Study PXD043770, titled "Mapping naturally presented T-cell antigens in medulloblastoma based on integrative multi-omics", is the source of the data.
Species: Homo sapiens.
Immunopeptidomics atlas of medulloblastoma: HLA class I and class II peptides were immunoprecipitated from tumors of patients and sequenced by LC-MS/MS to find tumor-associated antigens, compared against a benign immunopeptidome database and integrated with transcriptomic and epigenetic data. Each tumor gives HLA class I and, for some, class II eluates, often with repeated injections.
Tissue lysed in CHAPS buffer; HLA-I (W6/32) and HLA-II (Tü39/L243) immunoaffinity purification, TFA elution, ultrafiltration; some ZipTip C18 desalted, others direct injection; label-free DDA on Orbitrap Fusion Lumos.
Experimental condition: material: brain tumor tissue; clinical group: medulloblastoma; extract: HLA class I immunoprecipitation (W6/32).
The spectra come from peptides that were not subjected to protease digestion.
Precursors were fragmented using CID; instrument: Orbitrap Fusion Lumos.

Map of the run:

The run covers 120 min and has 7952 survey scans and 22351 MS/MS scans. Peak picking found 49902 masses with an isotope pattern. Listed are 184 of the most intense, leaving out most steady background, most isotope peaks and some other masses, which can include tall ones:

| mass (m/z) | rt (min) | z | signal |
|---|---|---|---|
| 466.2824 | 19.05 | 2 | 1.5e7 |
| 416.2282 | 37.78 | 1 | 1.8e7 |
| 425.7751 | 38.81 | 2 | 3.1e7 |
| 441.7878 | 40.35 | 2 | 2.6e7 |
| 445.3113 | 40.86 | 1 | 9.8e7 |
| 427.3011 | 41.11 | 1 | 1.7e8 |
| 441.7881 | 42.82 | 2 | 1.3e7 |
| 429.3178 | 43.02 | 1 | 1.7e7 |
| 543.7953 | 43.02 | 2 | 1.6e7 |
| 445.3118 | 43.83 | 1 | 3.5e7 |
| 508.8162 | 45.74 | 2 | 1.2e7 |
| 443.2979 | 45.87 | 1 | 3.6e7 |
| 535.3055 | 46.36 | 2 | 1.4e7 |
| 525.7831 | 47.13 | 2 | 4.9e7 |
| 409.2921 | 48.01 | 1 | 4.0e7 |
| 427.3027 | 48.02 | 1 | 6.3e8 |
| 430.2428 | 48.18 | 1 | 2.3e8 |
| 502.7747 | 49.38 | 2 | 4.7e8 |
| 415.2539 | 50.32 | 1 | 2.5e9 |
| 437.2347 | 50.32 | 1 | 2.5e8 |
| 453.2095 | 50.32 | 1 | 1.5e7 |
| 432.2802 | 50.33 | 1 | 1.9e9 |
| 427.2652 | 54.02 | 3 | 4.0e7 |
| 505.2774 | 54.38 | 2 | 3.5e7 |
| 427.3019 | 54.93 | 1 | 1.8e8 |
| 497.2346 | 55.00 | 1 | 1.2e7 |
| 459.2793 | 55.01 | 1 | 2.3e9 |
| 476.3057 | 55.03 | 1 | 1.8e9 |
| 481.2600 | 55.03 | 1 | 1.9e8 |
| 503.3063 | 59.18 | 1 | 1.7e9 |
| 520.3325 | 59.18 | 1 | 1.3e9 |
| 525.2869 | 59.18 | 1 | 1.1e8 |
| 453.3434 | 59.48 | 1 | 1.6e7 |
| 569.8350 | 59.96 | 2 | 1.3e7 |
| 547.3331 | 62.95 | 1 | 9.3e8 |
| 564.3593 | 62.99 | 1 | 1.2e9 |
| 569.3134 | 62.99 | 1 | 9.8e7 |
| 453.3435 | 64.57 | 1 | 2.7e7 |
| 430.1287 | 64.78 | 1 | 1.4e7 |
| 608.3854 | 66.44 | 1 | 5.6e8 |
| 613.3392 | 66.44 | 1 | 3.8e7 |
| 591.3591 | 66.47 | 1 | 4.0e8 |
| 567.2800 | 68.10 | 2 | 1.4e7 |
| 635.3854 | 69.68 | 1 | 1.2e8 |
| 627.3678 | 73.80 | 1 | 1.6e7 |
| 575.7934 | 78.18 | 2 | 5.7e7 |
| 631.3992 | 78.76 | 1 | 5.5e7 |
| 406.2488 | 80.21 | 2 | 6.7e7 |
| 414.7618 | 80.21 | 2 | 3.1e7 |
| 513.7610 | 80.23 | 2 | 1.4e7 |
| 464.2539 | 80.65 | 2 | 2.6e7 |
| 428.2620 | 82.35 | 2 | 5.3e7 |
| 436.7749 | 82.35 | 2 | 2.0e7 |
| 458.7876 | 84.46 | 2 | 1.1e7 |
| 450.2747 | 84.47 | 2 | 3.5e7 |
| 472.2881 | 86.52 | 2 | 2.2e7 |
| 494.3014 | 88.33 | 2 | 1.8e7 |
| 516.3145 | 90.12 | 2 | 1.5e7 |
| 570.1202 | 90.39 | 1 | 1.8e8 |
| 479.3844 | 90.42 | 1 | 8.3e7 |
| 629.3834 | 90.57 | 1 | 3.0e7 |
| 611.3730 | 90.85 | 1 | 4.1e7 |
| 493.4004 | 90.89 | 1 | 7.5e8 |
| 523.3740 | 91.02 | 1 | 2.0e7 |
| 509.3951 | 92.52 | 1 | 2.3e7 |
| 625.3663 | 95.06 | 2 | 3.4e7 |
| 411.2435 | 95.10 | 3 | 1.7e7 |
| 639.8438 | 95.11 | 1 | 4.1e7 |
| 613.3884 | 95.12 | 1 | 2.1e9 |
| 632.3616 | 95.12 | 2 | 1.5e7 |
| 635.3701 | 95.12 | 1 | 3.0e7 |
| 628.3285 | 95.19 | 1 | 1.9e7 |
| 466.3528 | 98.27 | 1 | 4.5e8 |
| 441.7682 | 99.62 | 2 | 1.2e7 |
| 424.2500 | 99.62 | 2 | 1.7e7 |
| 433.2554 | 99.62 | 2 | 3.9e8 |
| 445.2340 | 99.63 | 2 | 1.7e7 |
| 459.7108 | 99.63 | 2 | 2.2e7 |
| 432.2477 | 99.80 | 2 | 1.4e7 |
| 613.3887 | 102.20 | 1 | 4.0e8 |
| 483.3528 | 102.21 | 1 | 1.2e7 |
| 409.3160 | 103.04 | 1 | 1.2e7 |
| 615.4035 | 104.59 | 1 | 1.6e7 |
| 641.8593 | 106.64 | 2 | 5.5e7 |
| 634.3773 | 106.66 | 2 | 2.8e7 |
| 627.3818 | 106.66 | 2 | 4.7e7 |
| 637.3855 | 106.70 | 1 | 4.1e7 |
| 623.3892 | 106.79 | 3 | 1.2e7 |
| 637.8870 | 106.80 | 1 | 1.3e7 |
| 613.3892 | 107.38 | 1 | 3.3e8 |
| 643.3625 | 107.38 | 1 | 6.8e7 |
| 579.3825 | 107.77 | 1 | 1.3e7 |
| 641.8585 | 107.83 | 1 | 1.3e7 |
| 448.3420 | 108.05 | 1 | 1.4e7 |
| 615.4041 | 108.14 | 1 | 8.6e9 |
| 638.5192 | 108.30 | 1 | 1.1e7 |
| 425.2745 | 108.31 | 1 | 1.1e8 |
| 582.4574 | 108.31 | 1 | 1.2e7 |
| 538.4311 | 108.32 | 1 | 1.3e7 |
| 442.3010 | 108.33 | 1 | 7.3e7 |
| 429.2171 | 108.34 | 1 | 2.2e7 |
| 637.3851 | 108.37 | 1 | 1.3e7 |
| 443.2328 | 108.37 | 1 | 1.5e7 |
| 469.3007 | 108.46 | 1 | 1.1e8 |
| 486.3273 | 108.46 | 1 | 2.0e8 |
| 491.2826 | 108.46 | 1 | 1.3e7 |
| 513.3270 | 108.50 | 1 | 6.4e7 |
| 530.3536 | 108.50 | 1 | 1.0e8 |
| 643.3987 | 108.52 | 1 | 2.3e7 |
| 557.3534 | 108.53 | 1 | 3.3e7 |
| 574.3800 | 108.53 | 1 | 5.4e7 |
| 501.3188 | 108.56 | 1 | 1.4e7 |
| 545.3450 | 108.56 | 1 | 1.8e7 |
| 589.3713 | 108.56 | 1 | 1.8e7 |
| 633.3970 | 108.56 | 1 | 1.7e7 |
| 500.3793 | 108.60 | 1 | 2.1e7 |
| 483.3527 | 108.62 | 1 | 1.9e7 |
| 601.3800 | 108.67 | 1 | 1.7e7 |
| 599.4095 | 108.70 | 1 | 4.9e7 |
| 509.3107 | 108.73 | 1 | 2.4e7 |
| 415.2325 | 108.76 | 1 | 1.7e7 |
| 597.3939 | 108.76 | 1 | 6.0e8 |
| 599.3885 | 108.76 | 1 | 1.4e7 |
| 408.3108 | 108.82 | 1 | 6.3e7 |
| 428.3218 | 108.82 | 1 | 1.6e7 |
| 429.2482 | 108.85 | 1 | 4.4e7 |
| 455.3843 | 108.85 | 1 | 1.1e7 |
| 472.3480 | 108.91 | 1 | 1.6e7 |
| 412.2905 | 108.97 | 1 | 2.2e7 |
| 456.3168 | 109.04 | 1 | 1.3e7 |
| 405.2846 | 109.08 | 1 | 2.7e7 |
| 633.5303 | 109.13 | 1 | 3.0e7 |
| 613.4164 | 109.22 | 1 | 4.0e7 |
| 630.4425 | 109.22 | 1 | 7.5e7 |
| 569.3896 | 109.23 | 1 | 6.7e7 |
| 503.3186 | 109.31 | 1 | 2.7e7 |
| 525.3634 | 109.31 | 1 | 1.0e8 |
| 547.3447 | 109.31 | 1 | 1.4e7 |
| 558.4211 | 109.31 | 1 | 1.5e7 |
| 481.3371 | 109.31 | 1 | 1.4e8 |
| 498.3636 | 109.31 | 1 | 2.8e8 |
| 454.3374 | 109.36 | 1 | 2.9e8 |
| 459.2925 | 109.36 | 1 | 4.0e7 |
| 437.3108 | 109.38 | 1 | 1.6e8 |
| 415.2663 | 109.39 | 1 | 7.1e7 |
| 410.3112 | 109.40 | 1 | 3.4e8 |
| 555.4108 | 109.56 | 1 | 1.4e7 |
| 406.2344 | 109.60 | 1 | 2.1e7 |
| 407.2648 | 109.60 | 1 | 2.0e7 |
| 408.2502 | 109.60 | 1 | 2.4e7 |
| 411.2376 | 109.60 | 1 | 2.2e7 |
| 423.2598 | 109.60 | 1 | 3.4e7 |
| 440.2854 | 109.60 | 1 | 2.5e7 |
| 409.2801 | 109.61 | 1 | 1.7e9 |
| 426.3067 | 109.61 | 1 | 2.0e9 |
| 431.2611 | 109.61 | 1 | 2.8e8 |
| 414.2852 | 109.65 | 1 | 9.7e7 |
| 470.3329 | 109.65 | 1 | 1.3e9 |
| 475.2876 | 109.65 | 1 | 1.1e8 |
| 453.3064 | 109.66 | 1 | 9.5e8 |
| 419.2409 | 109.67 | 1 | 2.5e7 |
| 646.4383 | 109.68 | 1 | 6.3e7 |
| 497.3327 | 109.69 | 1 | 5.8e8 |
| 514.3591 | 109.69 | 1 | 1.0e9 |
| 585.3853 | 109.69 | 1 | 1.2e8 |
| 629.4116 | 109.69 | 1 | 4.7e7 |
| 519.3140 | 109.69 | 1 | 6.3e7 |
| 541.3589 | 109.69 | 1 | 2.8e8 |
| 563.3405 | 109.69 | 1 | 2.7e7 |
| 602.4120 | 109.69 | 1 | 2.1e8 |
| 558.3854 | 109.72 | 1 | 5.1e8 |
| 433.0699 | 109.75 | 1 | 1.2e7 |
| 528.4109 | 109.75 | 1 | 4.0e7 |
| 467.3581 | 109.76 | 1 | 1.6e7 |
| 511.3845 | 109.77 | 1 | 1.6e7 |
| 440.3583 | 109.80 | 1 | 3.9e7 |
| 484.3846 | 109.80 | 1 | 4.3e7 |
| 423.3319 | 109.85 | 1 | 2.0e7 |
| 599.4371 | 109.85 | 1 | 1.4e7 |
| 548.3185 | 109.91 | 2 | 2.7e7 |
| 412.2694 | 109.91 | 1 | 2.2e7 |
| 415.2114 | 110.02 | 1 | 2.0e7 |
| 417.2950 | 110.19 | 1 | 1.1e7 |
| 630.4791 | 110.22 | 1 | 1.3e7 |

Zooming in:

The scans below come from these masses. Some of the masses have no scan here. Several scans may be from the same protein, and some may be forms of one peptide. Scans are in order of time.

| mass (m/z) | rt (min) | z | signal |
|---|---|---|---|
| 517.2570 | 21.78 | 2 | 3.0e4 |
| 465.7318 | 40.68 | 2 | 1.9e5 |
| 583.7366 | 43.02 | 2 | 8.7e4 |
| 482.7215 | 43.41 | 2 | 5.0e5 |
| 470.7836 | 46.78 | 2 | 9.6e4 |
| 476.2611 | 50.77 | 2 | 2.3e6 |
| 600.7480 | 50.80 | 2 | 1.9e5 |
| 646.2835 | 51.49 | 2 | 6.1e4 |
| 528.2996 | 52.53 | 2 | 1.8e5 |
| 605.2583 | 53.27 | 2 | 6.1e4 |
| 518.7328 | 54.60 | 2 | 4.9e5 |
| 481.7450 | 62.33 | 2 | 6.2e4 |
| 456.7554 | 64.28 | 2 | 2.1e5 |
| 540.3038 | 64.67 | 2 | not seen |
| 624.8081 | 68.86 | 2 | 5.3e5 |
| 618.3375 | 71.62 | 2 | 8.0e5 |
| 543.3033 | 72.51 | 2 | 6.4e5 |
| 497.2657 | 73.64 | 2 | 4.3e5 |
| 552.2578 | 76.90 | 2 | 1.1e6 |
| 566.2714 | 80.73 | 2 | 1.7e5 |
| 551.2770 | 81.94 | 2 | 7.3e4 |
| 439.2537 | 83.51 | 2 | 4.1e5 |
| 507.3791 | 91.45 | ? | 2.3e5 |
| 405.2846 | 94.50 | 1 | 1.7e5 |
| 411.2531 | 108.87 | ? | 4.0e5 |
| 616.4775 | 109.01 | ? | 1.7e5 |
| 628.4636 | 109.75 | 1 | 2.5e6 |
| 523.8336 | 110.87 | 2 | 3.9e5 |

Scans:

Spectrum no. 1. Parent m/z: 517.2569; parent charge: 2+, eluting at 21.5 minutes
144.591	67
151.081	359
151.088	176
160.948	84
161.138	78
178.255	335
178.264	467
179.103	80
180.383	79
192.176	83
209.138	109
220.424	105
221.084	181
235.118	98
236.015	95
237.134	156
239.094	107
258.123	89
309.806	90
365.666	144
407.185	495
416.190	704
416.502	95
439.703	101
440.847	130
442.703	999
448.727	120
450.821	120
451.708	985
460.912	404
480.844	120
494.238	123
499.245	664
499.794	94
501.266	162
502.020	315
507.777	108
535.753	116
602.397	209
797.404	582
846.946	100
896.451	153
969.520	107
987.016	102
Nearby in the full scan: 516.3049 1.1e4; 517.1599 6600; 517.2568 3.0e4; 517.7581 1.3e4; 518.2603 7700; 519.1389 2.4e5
Possible peptides: unknown

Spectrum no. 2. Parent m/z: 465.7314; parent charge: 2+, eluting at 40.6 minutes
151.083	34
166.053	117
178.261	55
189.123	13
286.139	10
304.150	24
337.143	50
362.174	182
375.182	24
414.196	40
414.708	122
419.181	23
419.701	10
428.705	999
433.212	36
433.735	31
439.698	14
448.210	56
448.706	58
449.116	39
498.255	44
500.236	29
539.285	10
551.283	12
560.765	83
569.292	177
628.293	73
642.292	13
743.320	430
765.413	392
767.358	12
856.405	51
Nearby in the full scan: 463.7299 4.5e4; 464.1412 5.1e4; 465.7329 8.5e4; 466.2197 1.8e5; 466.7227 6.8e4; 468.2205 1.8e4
Possible peptides: {"VPVDSAPVM(ox)": "85%"}
Peak assignments: 166.05 (y1+); 362.17 (y3+); 433.21 (y4+); 433.74 (prec-CH4SO++); 498.26 (b5+); 551.28 (b6-H2O+); 569.29 (b6+); 765.41 (b8+)

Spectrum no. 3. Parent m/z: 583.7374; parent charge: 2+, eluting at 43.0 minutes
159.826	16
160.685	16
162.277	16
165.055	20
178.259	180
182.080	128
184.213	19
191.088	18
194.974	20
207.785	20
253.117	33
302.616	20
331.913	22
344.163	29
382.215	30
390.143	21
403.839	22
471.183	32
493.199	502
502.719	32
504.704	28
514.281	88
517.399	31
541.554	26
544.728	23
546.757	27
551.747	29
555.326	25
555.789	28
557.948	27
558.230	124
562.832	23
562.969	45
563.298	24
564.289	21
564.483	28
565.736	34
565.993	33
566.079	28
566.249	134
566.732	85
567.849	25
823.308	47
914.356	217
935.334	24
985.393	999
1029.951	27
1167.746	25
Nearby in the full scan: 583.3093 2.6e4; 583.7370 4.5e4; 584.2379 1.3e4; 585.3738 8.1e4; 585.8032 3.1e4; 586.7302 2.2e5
Possible peptides: {"M(ox)PVDPDNEAY": "90%"}
Peak assignments: 182.08 (y1+); 253.12 (y2+); 344.16 (b3+); 823.31 (y7+); 914.36 (b8+); 985.39 (b9+)

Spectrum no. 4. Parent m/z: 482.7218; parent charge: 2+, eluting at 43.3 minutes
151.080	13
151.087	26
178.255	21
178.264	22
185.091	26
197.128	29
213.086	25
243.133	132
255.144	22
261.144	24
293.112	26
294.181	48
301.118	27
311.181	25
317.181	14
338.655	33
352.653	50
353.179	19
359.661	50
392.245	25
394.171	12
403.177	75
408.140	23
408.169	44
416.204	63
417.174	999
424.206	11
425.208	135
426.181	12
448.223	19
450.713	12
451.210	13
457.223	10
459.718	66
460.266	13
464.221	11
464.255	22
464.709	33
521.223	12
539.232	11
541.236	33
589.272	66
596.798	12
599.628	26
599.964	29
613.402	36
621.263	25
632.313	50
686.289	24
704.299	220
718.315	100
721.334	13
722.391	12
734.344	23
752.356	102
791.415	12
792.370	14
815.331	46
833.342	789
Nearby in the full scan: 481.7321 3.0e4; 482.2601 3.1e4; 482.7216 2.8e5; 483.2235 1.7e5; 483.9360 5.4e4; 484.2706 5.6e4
Possible peptides: {"DPGRDYEL": "99%"}
Peak assignments: 185.09 (a2+); 213.09 (b2+); 243.13 (y2-H2O+); 261.14 (y2+); 293.11 (int YE); 311.18 (int PGR); 352.65 (b6++); 408.14 (int DYE); 408.17 (b7-H2O++); 416.20 (y7-H2O++); 417.17 (b7++); 424.21 (y3+); 425.21 (y7++); 521.22 (y4-H2O+); 539.23 (y4+); 541.24 (b5+); 589.27 (int PGRDY); 686.29 (b6-H2O+); 704.30 (b6+); 718.32 (int PGRDYE); 734.34 (y6-H2O+); 752.36 (y6+); 815.33 (b7-H2O+); 833.34 (b7+)

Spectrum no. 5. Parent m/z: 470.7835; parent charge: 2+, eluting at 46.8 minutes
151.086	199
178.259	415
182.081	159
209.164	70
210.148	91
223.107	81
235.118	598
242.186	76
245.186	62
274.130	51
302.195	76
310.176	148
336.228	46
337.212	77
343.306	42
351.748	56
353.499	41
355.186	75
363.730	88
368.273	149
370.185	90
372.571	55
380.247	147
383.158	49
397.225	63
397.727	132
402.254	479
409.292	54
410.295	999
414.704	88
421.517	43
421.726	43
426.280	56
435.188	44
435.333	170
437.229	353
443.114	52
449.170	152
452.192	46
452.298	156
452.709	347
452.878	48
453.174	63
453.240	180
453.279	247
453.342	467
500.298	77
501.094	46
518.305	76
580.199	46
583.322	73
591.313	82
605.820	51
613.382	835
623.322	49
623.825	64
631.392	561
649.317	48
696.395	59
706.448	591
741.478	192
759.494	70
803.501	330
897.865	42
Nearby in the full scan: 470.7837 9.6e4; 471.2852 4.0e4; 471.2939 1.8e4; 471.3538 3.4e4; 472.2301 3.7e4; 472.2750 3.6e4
Possible peptides: {"HPGLILKY": "99%"}
Peak assignments: 182.08 (y1+); 235.12 (b2+); 242.19 (int LK); 274.13 (b3-H2O+); 310.18 (y2+); 380.25 (b7++); 402.25 (y7++); 500.30 (b5-H2O+); 518.31 (b5+); 613.38 (b6-H2O+); 631.39 (b6+); 706.45 (y6+); 741.48 (b7-H2O+); 803.50 (y7+)

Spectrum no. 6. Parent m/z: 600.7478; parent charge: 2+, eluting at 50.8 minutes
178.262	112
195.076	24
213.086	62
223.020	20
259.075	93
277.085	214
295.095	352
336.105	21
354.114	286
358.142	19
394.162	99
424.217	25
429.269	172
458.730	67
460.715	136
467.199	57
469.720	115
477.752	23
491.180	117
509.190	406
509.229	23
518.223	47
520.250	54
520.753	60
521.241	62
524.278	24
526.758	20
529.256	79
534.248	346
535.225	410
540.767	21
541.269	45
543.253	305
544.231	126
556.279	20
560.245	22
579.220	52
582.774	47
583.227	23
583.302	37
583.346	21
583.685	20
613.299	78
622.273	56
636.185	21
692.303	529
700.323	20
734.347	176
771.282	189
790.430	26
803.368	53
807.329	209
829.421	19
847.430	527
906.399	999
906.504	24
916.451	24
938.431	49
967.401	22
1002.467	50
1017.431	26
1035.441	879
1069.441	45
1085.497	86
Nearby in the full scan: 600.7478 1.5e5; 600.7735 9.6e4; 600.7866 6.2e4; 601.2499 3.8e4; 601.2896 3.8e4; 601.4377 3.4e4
Possible peptides: {"HYDYIDVEM(ox)": "99%"}
Peak assignments: 277.09 (y2-H2O+); 295.10 (y2+); 394.16 (y3+); 491.18 (y4-H2O+); 509.19 (y4+); 518.22 (b8++); 579.22 (b4+); 622.27 (y5+); 692.30 (b5+); 807.33 (b6+); 906.40 (b7+); 1017.43 (b8-H2O+); 1035.44 (b8+)

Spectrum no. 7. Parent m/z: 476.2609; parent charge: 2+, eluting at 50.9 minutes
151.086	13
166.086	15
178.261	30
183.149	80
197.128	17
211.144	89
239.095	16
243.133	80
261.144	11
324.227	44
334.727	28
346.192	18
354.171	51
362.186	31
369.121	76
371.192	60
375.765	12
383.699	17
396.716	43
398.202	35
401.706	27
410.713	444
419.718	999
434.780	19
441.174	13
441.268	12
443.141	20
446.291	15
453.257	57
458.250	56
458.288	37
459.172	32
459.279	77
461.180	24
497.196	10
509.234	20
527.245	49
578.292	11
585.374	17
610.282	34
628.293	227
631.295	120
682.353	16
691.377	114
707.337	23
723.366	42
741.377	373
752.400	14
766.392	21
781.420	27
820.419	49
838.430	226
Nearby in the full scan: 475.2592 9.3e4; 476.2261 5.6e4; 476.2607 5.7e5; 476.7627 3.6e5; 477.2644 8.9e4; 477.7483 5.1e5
Possible peptides: {"LPLTEHEL": "99%"}
Peak assignments: 183.15 (a2+); 211.14 (b2+); 243.13 (y2-H2O+); 261.14 (y2+); 324.23 (b3+); 346.19 (b6++); 362.19 (y6-H2O++); 371.19 (y6++); 398.20 (y3+); 401.71 (b7-H2O++); 410.71 (b7++); 419.72 (y7++); 497.20 (int TEHE); 509.23 (y4-H2O+); 527.25 (y4+); 578.29 (int PLTEH); 610.28 (y5-H2O+); 628.29 (y5+); 691.38 (b6+); 707.34 (int PLTEHE); 723.37 (y6-H2O+); 741.38 (y6+); 820.42 (b7+); 838.43 (y7+)

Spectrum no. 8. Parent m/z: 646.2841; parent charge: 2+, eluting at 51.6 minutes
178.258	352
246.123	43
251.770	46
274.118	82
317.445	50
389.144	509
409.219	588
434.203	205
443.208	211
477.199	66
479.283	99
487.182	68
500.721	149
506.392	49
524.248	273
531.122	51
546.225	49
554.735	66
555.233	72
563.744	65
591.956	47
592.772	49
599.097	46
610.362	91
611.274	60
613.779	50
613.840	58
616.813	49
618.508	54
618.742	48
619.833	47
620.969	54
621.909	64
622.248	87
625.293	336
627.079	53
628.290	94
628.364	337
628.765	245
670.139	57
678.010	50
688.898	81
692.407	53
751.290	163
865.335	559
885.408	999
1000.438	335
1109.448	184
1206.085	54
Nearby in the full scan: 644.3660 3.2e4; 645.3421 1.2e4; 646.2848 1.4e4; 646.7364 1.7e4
Possible peptides: {"QYDPYTDSRF": "99%"}
Peak assignments: 274.12 (b2-H2O+); 389.14 (b3-H2O+); 409.22 (y3+); 434.20 (y7-H2O++); 443.21 (y7++); 477.20 (int DPYT); 487.18 (b4-NH3+); 500.72 (y8++); 524.25 (y4+); 554.74 (b9-H2O++); 555.23 (b9-NH3++); 563.74 (b9++); 625.29 (y5+); 751.29 (b6-NH3+); 865.34 (b7-H2O+); 885.41 (y7+); 1000.44 (y8+); 1109.45 (b9-NH3+)

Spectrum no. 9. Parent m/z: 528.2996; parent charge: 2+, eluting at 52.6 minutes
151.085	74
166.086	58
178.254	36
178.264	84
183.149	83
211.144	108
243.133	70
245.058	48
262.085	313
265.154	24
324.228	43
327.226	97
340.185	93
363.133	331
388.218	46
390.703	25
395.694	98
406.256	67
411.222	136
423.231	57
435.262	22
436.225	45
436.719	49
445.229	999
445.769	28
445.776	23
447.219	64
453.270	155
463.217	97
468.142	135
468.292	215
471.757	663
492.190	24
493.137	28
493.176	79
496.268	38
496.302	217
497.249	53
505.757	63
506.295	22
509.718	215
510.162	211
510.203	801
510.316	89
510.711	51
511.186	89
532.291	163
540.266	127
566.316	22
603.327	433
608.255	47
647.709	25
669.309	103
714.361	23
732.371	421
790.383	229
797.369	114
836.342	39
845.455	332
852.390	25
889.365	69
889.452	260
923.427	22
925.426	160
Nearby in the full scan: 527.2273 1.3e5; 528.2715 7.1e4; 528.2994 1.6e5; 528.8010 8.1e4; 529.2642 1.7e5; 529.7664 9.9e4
Possible peptides: {"LPIEAPIRM(ox)": "99%"}
Peak assignments: 183.15 (a2+); 211.14 (b2+); 324.23 (b3+); 340.19 (int PIE); 411.22 (int PIEA); 423.23 (y7++); 435.26 (b4-H2O+); 445.78 (b8++); 453.27 (b4+); 468.29 (y4-CH4SO+); 471.76 (y8++); 496.30 (prec-CH4SO++); 506.30 (b5-H2O+); 532.29 (y4+); 603.33 (y5+); 714.36 (y6-H2O+); 732.37 (y6+); 845.46 (y7+)

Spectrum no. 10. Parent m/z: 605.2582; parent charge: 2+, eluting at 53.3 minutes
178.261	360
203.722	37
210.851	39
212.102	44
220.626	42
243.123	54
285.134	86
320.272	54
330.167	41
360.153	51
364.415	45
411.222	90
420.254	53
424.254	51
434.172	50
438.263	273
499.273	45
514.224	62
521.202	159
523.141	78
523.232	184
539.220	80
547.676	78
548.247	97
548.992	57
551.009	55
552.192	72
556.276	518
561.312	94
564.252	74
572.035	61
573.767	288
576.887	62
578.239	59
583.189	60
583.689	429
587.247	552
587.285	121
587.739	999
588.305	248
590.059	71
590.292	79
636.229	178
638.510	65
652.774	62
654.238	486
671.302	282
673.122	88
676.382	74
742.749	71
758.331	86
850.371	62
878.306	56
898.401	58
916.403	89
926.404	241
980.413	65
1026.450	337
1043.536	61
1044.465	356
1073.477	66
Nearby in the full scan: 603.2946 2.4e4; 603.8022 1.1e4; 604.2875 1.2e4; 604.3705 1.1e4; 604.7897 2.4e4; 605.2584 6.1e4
Possible peptides: {"FPDPVDSGTQM(ox)": "98%"}
Peak assignments: 360.15 (b3+); 434.17 (y4-H2O+); 521.20 (y5-H2O+); 539.22 (y5+); 556.28 (b5+); 636.23 (y6-H2O+); 654.24 (y6+); 671.30 (b6+); 758.33 (b7+); 850.37 (y8+); 898.40 (b9-H2O+); 916.40 (b9+); 1026.45 (b10-H2O+); 1044.47 (b10+)

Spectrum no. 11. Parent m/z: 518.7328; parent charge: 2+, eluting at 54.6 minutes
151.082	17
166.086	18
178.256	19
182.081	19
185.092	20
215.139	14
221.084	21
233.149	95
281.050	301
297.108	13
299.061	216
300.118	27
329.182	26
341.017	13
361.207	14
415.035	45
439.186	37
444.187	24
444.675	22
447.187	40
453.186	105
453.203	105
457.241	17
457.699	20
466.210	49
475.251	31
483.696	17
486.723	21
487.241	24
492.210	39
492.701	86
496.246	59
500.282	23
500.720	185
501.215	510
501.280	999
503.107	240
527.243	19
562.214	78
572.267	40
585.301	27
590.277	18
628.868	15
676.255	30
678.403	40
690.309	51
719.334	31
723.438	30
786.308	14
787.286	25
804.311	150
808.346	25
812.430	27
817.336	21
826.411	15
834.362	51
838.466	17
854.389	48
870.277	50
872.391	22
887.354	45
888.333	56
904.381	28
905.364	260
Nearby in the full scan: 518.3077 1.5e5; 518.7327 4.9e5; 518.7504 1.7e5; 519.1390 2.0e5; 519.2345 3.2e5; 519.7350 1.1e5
Possible peptides: {"SPDFDNQTL": "99%"}
Peak assignments: 185.09 (b2+); 215.14 (y2-H2O+); 233.15 (y2+); 300.12 (b3+); 361.21 (y3+); 447.19 (b4+); 457.24 (y4-H2O+); 475.25 (y4+); 562.21 (b5+); 572.27 (y5-H2O+); 590.28 (y5+); 676.26 (b6+); 719.33 (y6-H2O+); 786.31 (b7-H2O+); 787.29 (b7-NH3+); 804.31 (b7+); 834.36 (y7-H2O+); 887.35 (b8-H2O+); 888.33 (b8-NH3+); 905.36 (b8+)

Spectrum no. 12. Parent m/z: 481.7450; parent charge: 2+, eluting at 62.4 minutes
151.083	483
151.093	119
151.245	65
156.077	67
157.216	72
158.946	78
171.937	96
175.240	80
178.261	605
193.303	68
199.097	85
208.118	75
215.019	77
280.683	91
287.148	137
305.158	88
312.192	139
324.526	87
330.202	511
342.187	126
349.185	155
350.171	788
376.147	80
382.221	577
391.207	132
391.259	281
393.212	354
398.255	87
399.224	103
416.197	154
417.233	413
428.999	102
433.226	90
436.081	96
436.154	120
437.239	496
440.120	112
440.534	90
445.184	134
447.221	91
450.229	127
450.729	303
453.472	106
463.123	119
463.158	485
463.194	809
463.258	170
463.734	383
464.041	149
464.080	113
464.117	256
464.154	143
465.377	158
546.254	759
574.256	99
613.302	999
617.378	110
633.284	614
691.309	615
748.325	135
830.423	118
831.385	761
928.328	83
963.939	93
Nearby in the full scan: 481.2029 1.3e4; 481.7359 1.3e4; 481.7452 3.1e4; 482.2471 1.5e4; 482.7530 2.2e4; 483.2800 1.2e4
Possible peptides: {"YPDVASPTL": "95%"}
Peak assignments: 312.19 (y3-H2O+); 330.20 (y3+); 376.15 (b3+); 399.22 (y4-H2O+); 417.23 (y4+); 546.25 (b5+); 633.28 (b6+); 831.39 (b8+)

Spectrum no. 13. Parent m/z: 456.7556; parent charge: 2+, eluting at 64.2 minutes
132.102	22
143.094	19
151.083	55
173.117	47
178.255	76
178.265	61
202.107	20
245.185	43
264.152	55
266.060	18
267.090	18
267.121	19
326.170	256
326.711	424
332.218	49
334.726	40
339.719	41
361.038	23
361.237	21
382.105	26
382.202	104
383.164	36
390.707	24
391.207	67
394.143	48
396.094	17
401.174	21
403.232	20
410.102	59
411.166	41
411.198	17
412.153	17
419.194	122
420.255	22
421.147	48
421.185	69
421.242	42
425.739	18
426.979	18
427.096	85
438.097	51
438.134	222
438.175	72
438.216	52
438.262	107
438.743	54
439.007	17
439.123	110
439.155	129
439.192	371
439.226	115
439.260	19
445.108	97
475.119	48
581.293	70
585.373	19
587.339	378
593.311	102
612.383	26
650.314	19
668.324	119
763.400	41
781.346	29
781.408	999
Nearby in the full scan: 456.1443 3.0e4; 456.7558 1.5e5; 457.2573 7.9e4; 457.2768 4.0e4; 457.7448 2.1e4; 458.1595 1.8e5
Possible peptides: {"VPEPGTSLL": "99%"}
Peak assignments: 132.10 (y1+); 245.19 (y2+); 326.17 (b3+); 332.22 (y3+); 581.29 (b6+); 587.34 (y6+); 650.31 (b7-H2O+); 668.32 (b7+); 763.40 (b8-H2O+); 781.41 (b8+)

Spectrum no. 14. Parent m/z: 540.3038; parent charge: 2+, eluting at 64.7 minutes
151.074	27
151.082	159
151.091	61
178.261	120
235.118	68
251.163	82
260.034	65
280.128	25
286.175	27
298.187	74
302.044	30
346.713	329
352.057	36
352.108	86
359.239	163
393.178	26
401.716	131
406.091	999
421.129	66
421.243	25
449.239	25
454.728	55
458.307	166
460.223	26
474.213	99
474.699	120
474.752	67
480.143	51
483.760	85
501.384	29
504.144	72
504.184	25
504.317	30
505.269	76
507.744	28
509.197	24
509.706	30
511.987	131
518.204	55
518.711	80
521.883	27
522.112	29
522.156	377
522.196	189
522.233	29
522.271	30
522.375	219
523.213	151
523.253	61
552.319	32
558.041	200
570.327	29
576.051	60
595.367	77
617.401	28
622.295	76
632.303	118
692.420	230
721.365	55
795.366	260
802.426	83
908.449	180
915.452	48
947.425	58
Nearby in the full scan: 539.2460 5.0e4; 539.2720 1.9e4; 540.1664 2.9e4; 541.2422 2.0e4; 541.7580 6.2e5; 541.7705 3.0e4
Possible peptides: {"(pyro)-QYLPHVARL": "99%"}
Peak assignments: 298.19 (y5++); 346.71 (y6++); 359.24 (y3+); 458.31 (y4+); 474.75 (b8++); 595.37 (y5+); 622.30 (b5+); 692.42 (y6+); 721.37 (b6+)

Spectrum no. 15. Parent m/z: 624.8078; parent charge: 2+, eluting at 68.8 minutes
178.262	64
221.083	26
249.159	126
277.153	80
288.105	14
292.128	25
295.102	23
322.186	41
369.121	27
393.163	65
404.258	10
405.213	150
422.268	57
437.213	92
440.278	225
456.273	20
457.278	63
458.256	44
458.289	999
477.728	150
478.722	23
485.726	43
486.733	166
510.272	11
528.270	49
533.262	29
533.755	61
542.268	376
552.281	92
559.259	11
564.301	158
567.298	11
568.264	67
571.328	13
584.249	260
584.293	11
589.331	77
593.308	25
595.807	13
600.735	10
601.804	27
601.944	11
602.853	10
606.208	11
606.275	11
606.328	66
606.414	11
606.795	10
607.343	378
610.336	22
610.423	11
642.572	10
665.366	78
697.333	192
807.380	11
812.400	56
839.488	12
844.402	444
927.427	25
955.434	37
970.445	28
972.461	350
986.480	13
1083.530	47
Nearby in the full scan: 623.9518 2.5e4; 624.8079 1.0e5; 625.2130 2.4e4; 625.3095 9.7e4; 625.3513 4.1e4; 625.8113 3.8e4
Possible peptides: {"IYQFIM(ox)DRF": "99%"}
Peak assignments: 249.16 (a2+); 277.15 (b2+); 292.13 (int YQ); 322.19 (y2+); 405.21 (b3+); 437.21 (y3+); 477.73 (y7-H2O++); 486.73 (y7++); 533.26 (b8-H2O++); 533.76 (b8-NH3++); 542.27 (b8++); 552.28 (b4+); 559.26 (y8-H2O++); 568.26 (y8++); 584.25 (y4+); 665.37 (b5+); 697.33 (y5+); 812.40 (b6+); 844.40 (y6+); 927.43 (b7+); 955.43 (y7-NH3+); 972.46 (y7+); 1083.53 (b8+)

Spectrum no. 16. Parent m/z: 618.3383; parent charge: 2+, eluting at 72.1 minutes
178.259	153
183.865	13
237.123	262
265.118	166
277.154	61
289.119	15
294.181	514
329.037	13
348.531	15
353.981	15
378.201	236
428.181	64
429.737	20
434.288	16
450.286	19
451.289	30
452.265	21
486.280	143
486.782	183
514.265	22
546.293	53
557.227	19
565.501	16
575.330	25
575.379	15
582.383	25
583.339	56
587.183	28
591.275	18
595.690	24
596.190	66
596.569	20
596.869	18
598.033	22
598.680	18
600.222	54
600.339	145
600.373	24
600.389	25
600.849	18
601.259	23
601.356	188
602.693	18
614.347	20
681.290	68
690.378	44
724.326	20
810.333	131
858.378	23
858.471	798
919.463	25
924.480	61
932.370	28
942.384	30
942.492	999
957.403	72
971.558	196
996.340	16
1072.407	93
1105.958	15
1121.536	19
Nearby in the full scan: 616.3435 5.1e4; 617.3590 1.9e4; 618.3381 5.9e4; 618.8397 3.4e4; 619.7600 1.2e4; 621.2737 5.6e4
Possible peptides: {"TYLPAPEGLKF": "90%"}
Peak assignments: 237.12 (a2+); 265.12 (b2+); 277.15 (y2-NH3+); 294.18 (y2+); 378.20 (b3+); 429.74 (y8++); 486.28 (y9++); 546.29 (b5+); 690.38 (y6+); 858.47 (y8+); 924.48 (b9-H2O+); 942.49 (b9+); 971.56 (y9+)

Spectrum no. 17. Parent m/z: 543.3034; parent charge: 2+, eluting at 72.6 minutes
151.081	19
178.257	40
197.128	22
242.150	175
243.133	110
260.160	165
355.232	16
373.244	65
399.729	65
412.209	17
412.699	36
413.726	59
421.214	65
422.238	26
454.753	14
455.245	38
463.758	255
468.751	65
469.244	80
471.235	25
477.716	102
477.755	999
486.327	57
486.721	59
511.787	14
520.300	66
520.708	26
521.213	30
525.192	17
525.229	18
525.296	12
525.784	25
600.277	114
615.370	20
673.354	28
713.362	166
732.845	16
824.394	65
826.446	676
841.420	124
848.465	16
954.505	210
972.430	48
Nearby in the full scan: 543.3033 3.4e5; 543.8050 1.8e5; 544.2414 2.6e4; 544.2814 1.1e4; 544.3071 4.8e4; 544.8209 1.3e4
Possible peptides: {"YGHLELIQL": "99%"}
Peak assignments: 242.15 (y2-H2O+); 243.13 (y2-NH3+); 260.16 (y2+); 355.23 (y3-H2O+); 373.24 (y3+); 413.73 (b7++); 468.75 (b8-H2O++); 469.24 (b8-NH3++); 471.24 (b4+); 477.76 (b8++); 486.33 (y4+); 600.28 (b5+); 615.37 (y5+); 713.36 (b6+); 826.45 (b7+); 954.51 (b8+)

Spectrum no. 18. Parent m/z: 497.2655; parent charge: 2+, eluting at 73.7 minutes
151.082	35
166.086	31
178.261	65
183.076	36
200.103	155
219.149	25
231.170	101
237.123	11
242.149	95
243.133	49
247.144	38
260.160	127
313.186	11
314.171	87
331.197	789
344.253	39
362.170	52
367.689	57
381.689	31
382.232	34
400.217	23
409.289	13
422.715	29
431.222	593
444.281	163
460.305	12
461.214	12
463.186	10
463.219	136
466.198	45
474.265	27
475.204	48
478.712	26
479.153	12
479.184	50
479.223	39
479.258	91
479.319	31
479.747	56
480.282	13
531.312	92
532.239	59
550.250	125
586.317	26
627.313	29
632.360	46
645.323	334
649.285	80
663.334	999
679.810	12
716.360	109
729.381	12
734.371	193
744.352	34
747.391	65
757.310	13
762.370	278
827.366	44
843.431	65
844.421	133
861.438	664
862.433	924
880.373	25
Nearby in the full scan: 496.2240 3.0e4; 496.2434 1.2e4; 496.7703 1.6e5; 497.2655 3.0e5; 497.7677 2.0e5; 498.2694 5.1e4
Possible peptides: {"VFDTSIAQL": "99%"}
Peak assignments: 200.10 (int AQ); 219.15 (a2+); 242.15 (y2-H2O+); 243.13 (y2-NH3+); 247.14 (b2+); 260.16 (y2+); 313.19 (y3-H2O+); 314.17 (y3-NH3+); 331.20 (y3+); 362.17 (b3+); 400.22 (int SIAQ); 444.28 (y4+); 463.22 (b4+); 531.31 (y5+); 532.24 (b5-H2O+); 550.25 (b5+); 632.36 (y6+); 645.32 (b6-H2O+); 663.33 (b6+); 716.36 (b7-H2O+); 729.38 (y7-H2O+); 734.37 (b7+); 747.39 (y7+); 844.42 (b8-H2O+); 862.43 (b8+)

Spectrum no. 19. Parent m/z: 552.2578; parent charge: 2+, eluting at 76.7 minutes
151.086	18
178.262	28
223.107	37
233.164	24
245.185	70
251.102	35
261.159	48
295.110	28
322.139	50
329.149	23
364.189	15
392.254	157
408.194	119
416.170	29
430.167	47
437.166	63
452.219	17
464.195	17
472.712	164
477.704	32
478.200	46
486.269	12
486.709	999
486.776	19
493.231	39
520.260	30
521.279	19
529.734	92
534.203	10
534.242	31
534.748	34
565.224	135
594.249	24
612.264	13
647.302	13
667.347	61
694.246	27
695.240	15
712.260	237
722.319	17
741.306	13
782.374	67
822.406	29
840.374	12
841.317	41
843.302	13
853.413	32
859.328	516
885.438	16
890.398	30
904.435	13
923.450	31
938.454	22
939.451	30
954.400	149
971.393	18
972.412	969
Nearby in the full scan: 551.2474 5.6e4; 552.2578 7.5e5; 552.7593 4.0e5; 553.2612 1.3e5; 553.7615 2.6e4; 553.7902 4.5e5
Possible peptides: {"SYADQM(ox)FLL": "99%"}
Peak assignments: 223.11 (a2+); 233.16 (int FL-CO); 245.19 (y2+); 251.10 (b2+); 261.16 (int FL); 295.11 (int M(ox)F); 322.14 (b3+); 392.25 (y3+); 408.19 (int M(ox)FL); 437.17 (b4+); 520.26 (prec-CH4SO++); 521.28 (y4-H2O+); 565.22 (b5+); 667.35 (y5+); 694.25 (b6-H2O+); 695.24 (b6-NH3+); 712.26 (b6+); 782.37 (y6+); 841.32 (b7-H2O+); 853.41 (y7+); 859.33 (b7+); 954.40 (b8-H2O+); 972.41 (b8+)

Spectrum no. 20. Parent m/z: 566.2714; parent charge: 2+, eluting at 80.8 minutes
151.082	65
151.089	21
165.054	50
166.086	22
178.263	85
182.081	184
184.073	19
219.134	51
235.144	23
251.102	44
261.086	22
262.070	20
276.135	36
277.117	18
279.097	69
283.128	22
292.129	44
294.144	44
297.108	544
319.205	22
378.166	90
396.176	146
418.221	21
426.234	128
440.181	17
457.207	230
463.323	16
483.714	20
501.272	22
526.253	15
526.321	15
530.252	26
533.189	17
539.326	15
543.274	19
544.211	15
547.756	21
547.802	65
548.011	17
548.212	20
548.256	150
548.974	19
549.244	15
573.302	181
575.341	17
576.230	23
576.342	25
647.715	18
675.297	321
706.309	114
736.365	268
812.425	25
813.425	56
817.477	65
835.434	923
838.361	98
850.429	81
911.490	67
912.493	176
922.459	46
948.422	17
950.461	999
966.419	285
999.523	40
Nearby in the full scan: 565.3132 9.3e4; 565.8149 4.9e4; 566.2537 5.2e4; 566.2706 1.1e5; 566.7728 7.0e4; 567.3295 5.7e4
Possible peptides: {"SPLQFYVDY": "99%"}
Peak assignments: 182.08 (y1+); 276.14 (int QF); 279.10 (y2-H2O+); 297.11 (y2+); 378.17 (y3-H2O+); 396.18 (y3+); 426.23 (b4+); 573.30 (b5+); 706.31 (y5+); 736.37 (b6+); 835.43 (b7+); 950.46 (b8+)
Likely interfering peptide: SPEDFVYQF (2+), giving 166.09 (y1+); 294.14 (y2+); 457.21 (y3+); 576.23 (b5+); 675.30 (b6+); 838.36 (b7+); 966.42 (b8+)

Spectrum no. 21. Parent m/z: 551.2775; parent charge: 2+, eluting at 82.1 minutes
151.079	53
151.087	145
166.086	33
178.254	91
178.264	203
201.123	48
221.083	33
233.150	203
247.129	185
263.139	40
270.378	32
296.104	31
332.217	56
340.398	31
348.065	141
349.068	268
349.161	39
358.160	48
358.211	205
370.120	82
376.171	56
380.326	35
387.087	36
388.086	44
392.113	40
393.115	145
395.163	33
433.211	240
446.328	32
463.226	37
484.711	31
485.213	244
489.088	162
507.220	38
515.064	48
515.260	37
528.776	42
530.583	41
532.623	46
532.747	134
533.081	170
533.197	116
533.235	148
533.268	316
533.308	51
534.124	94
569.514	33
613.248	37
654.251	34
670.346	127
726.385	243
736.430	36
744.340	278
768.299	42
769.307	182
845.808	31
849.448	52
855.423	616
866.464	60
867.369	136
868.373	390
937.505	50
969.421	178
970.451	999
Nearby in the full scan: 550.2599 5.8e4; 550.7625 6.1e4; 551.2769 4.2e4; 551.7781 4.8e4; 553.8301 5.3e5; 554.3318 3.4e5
Possible peptides: {"FPIGPDVEDL": "90%"}
Peak assignments: 247.13 (y2+); 358.16 (y3-H2O+); 358.21 (b3+); 376.17 (y3+); 726.39 (b7+); 744.34 (y7+); 855.42 (b8+); 970.45 (b9+)

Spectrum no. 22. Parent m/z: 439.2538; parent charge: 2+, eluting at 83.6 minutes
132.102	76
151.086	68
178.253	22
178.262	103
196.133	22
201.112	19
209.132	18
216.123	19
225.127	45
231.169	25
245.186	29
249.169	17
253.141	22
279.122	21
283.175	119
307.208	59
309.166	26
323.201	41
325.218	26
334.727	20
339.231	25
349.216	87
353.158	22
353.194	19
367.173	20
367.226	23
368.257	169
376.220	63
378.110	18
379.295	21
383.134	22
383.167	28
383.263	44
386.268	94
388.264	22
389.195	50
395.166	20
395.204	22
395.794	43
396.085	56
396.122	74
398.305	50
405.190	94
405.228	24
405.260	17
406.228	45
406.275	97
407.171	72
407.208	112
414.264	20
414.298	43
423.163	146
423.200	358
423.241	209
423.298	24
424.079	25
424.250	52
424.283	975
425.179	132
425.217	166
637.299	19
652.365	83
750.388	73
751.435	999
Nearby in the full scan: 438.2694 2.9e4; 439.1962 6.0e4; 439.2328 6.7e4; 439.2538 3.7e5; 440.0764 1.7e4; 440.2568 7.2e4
Possible peptides: none found

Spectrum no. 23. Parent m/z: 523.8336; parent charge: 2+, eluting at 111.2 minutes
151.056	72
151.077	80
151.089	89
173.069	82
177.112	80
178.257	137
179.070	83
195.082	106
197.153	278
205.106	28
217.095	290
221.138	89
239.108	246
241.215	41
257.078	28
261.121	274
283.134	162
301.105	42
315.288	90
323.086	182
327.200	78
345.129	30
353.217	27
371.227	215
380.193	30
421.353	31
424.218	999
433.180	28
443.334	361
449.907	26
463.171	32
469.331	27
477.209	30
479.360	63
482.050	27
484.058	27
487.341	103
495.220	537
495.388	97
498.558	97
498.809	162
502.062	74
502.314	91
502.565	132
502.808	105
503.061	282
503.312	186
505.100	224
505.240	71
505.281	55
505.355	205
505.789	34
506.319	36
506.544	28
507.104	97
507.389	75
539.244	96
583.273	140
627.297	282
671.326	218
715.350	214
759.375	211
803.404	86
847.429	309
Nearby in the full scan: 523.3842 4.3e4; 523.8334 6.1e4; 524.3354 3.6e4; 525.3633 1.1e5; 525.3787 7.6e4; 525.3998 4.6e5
Possible peptides: unassigned

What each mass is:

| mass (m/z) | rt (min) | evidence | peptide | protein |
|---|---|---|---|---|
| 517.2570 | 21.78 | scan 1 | no label | - |
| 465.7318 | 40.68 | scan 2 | VPVDSAPVM(ox) | NIBAN1 |
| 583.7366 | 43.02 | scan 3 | M(ox)PVDPDNEAY | SNCA |
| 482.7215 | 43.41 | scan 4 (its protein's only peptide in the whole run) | DPGRDYEL | THOC5 (rests on one peptide) |
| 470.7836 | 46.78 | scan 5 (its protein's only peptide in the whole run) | HPGLILKY | CABIN1 (rests on one peptide) |
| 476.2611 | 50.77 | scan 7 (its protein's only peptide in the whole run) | LPLTEHEL | KLHL6 (rests on one peptide) |
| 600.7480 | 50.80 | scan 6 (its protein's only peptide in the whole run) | HYDYIDVEM(ox) | AFAP1 (rests on one peptide) |
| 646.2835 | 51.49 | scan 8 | QYDPYTDSRF | NAV2 |
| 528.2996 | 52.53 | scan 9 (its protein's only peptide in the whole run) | LPIEAPIRM(ox) | MT-CO2 (rests on one peptide) |
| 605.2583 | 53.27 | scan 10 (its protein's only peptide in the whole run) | FPDPVDSGTQM(ox) | CHD9 (rests on one peptide) |
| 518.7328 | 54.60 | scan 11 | SPDFDNQTL | MCRS1 |
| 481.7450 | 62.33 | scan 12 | YPDVASPTL | NAV2 |
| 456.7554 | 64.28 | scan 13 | VPEPGTSLL | DPYSL2 |
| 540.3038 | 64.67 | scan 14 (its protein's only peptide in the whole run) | (pyro)-QYLPHVARL | SURF4 (rests on one peptide) |
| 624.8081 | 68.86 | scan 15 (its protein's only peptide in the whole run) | IYQFIM(ox)DRF | FOXL1 (or a close relative) (rests on one peptide) |
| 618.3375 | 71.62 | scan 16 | TYLPAPEGLKF | TNC |
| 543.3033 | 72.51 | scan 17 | YGHLELIQL | GUSB |
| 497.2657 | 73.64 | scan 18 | VFDTSIAQL | SIAH1 |
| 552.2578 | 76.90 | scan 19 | SYADQM(ox)FLL | TRPC4AP |
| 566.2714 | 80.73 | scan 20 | SPLQFYVDY | FLNA |
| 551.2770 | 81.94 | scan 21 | FPIGPDVEDL | VCPIP1 |
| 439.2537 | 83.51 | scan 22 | no label | - |
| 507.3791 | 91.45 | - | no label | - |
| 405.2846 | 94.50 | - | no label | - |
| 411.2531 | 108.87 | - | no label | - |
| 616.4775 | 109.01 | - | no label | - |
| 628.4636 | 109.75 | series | likely a PEG-type polymer or detergent, in a series with steps of C2H4O | - |
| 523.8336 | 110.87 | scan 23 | no label | - |

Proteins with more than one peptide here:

- Scans 8 and 12: 2 peptides of Neuron navigator 2 (NAV2, Q8IVL1). These scans cover residues 1314-1322 and 1598-1607 of its 2488 residues.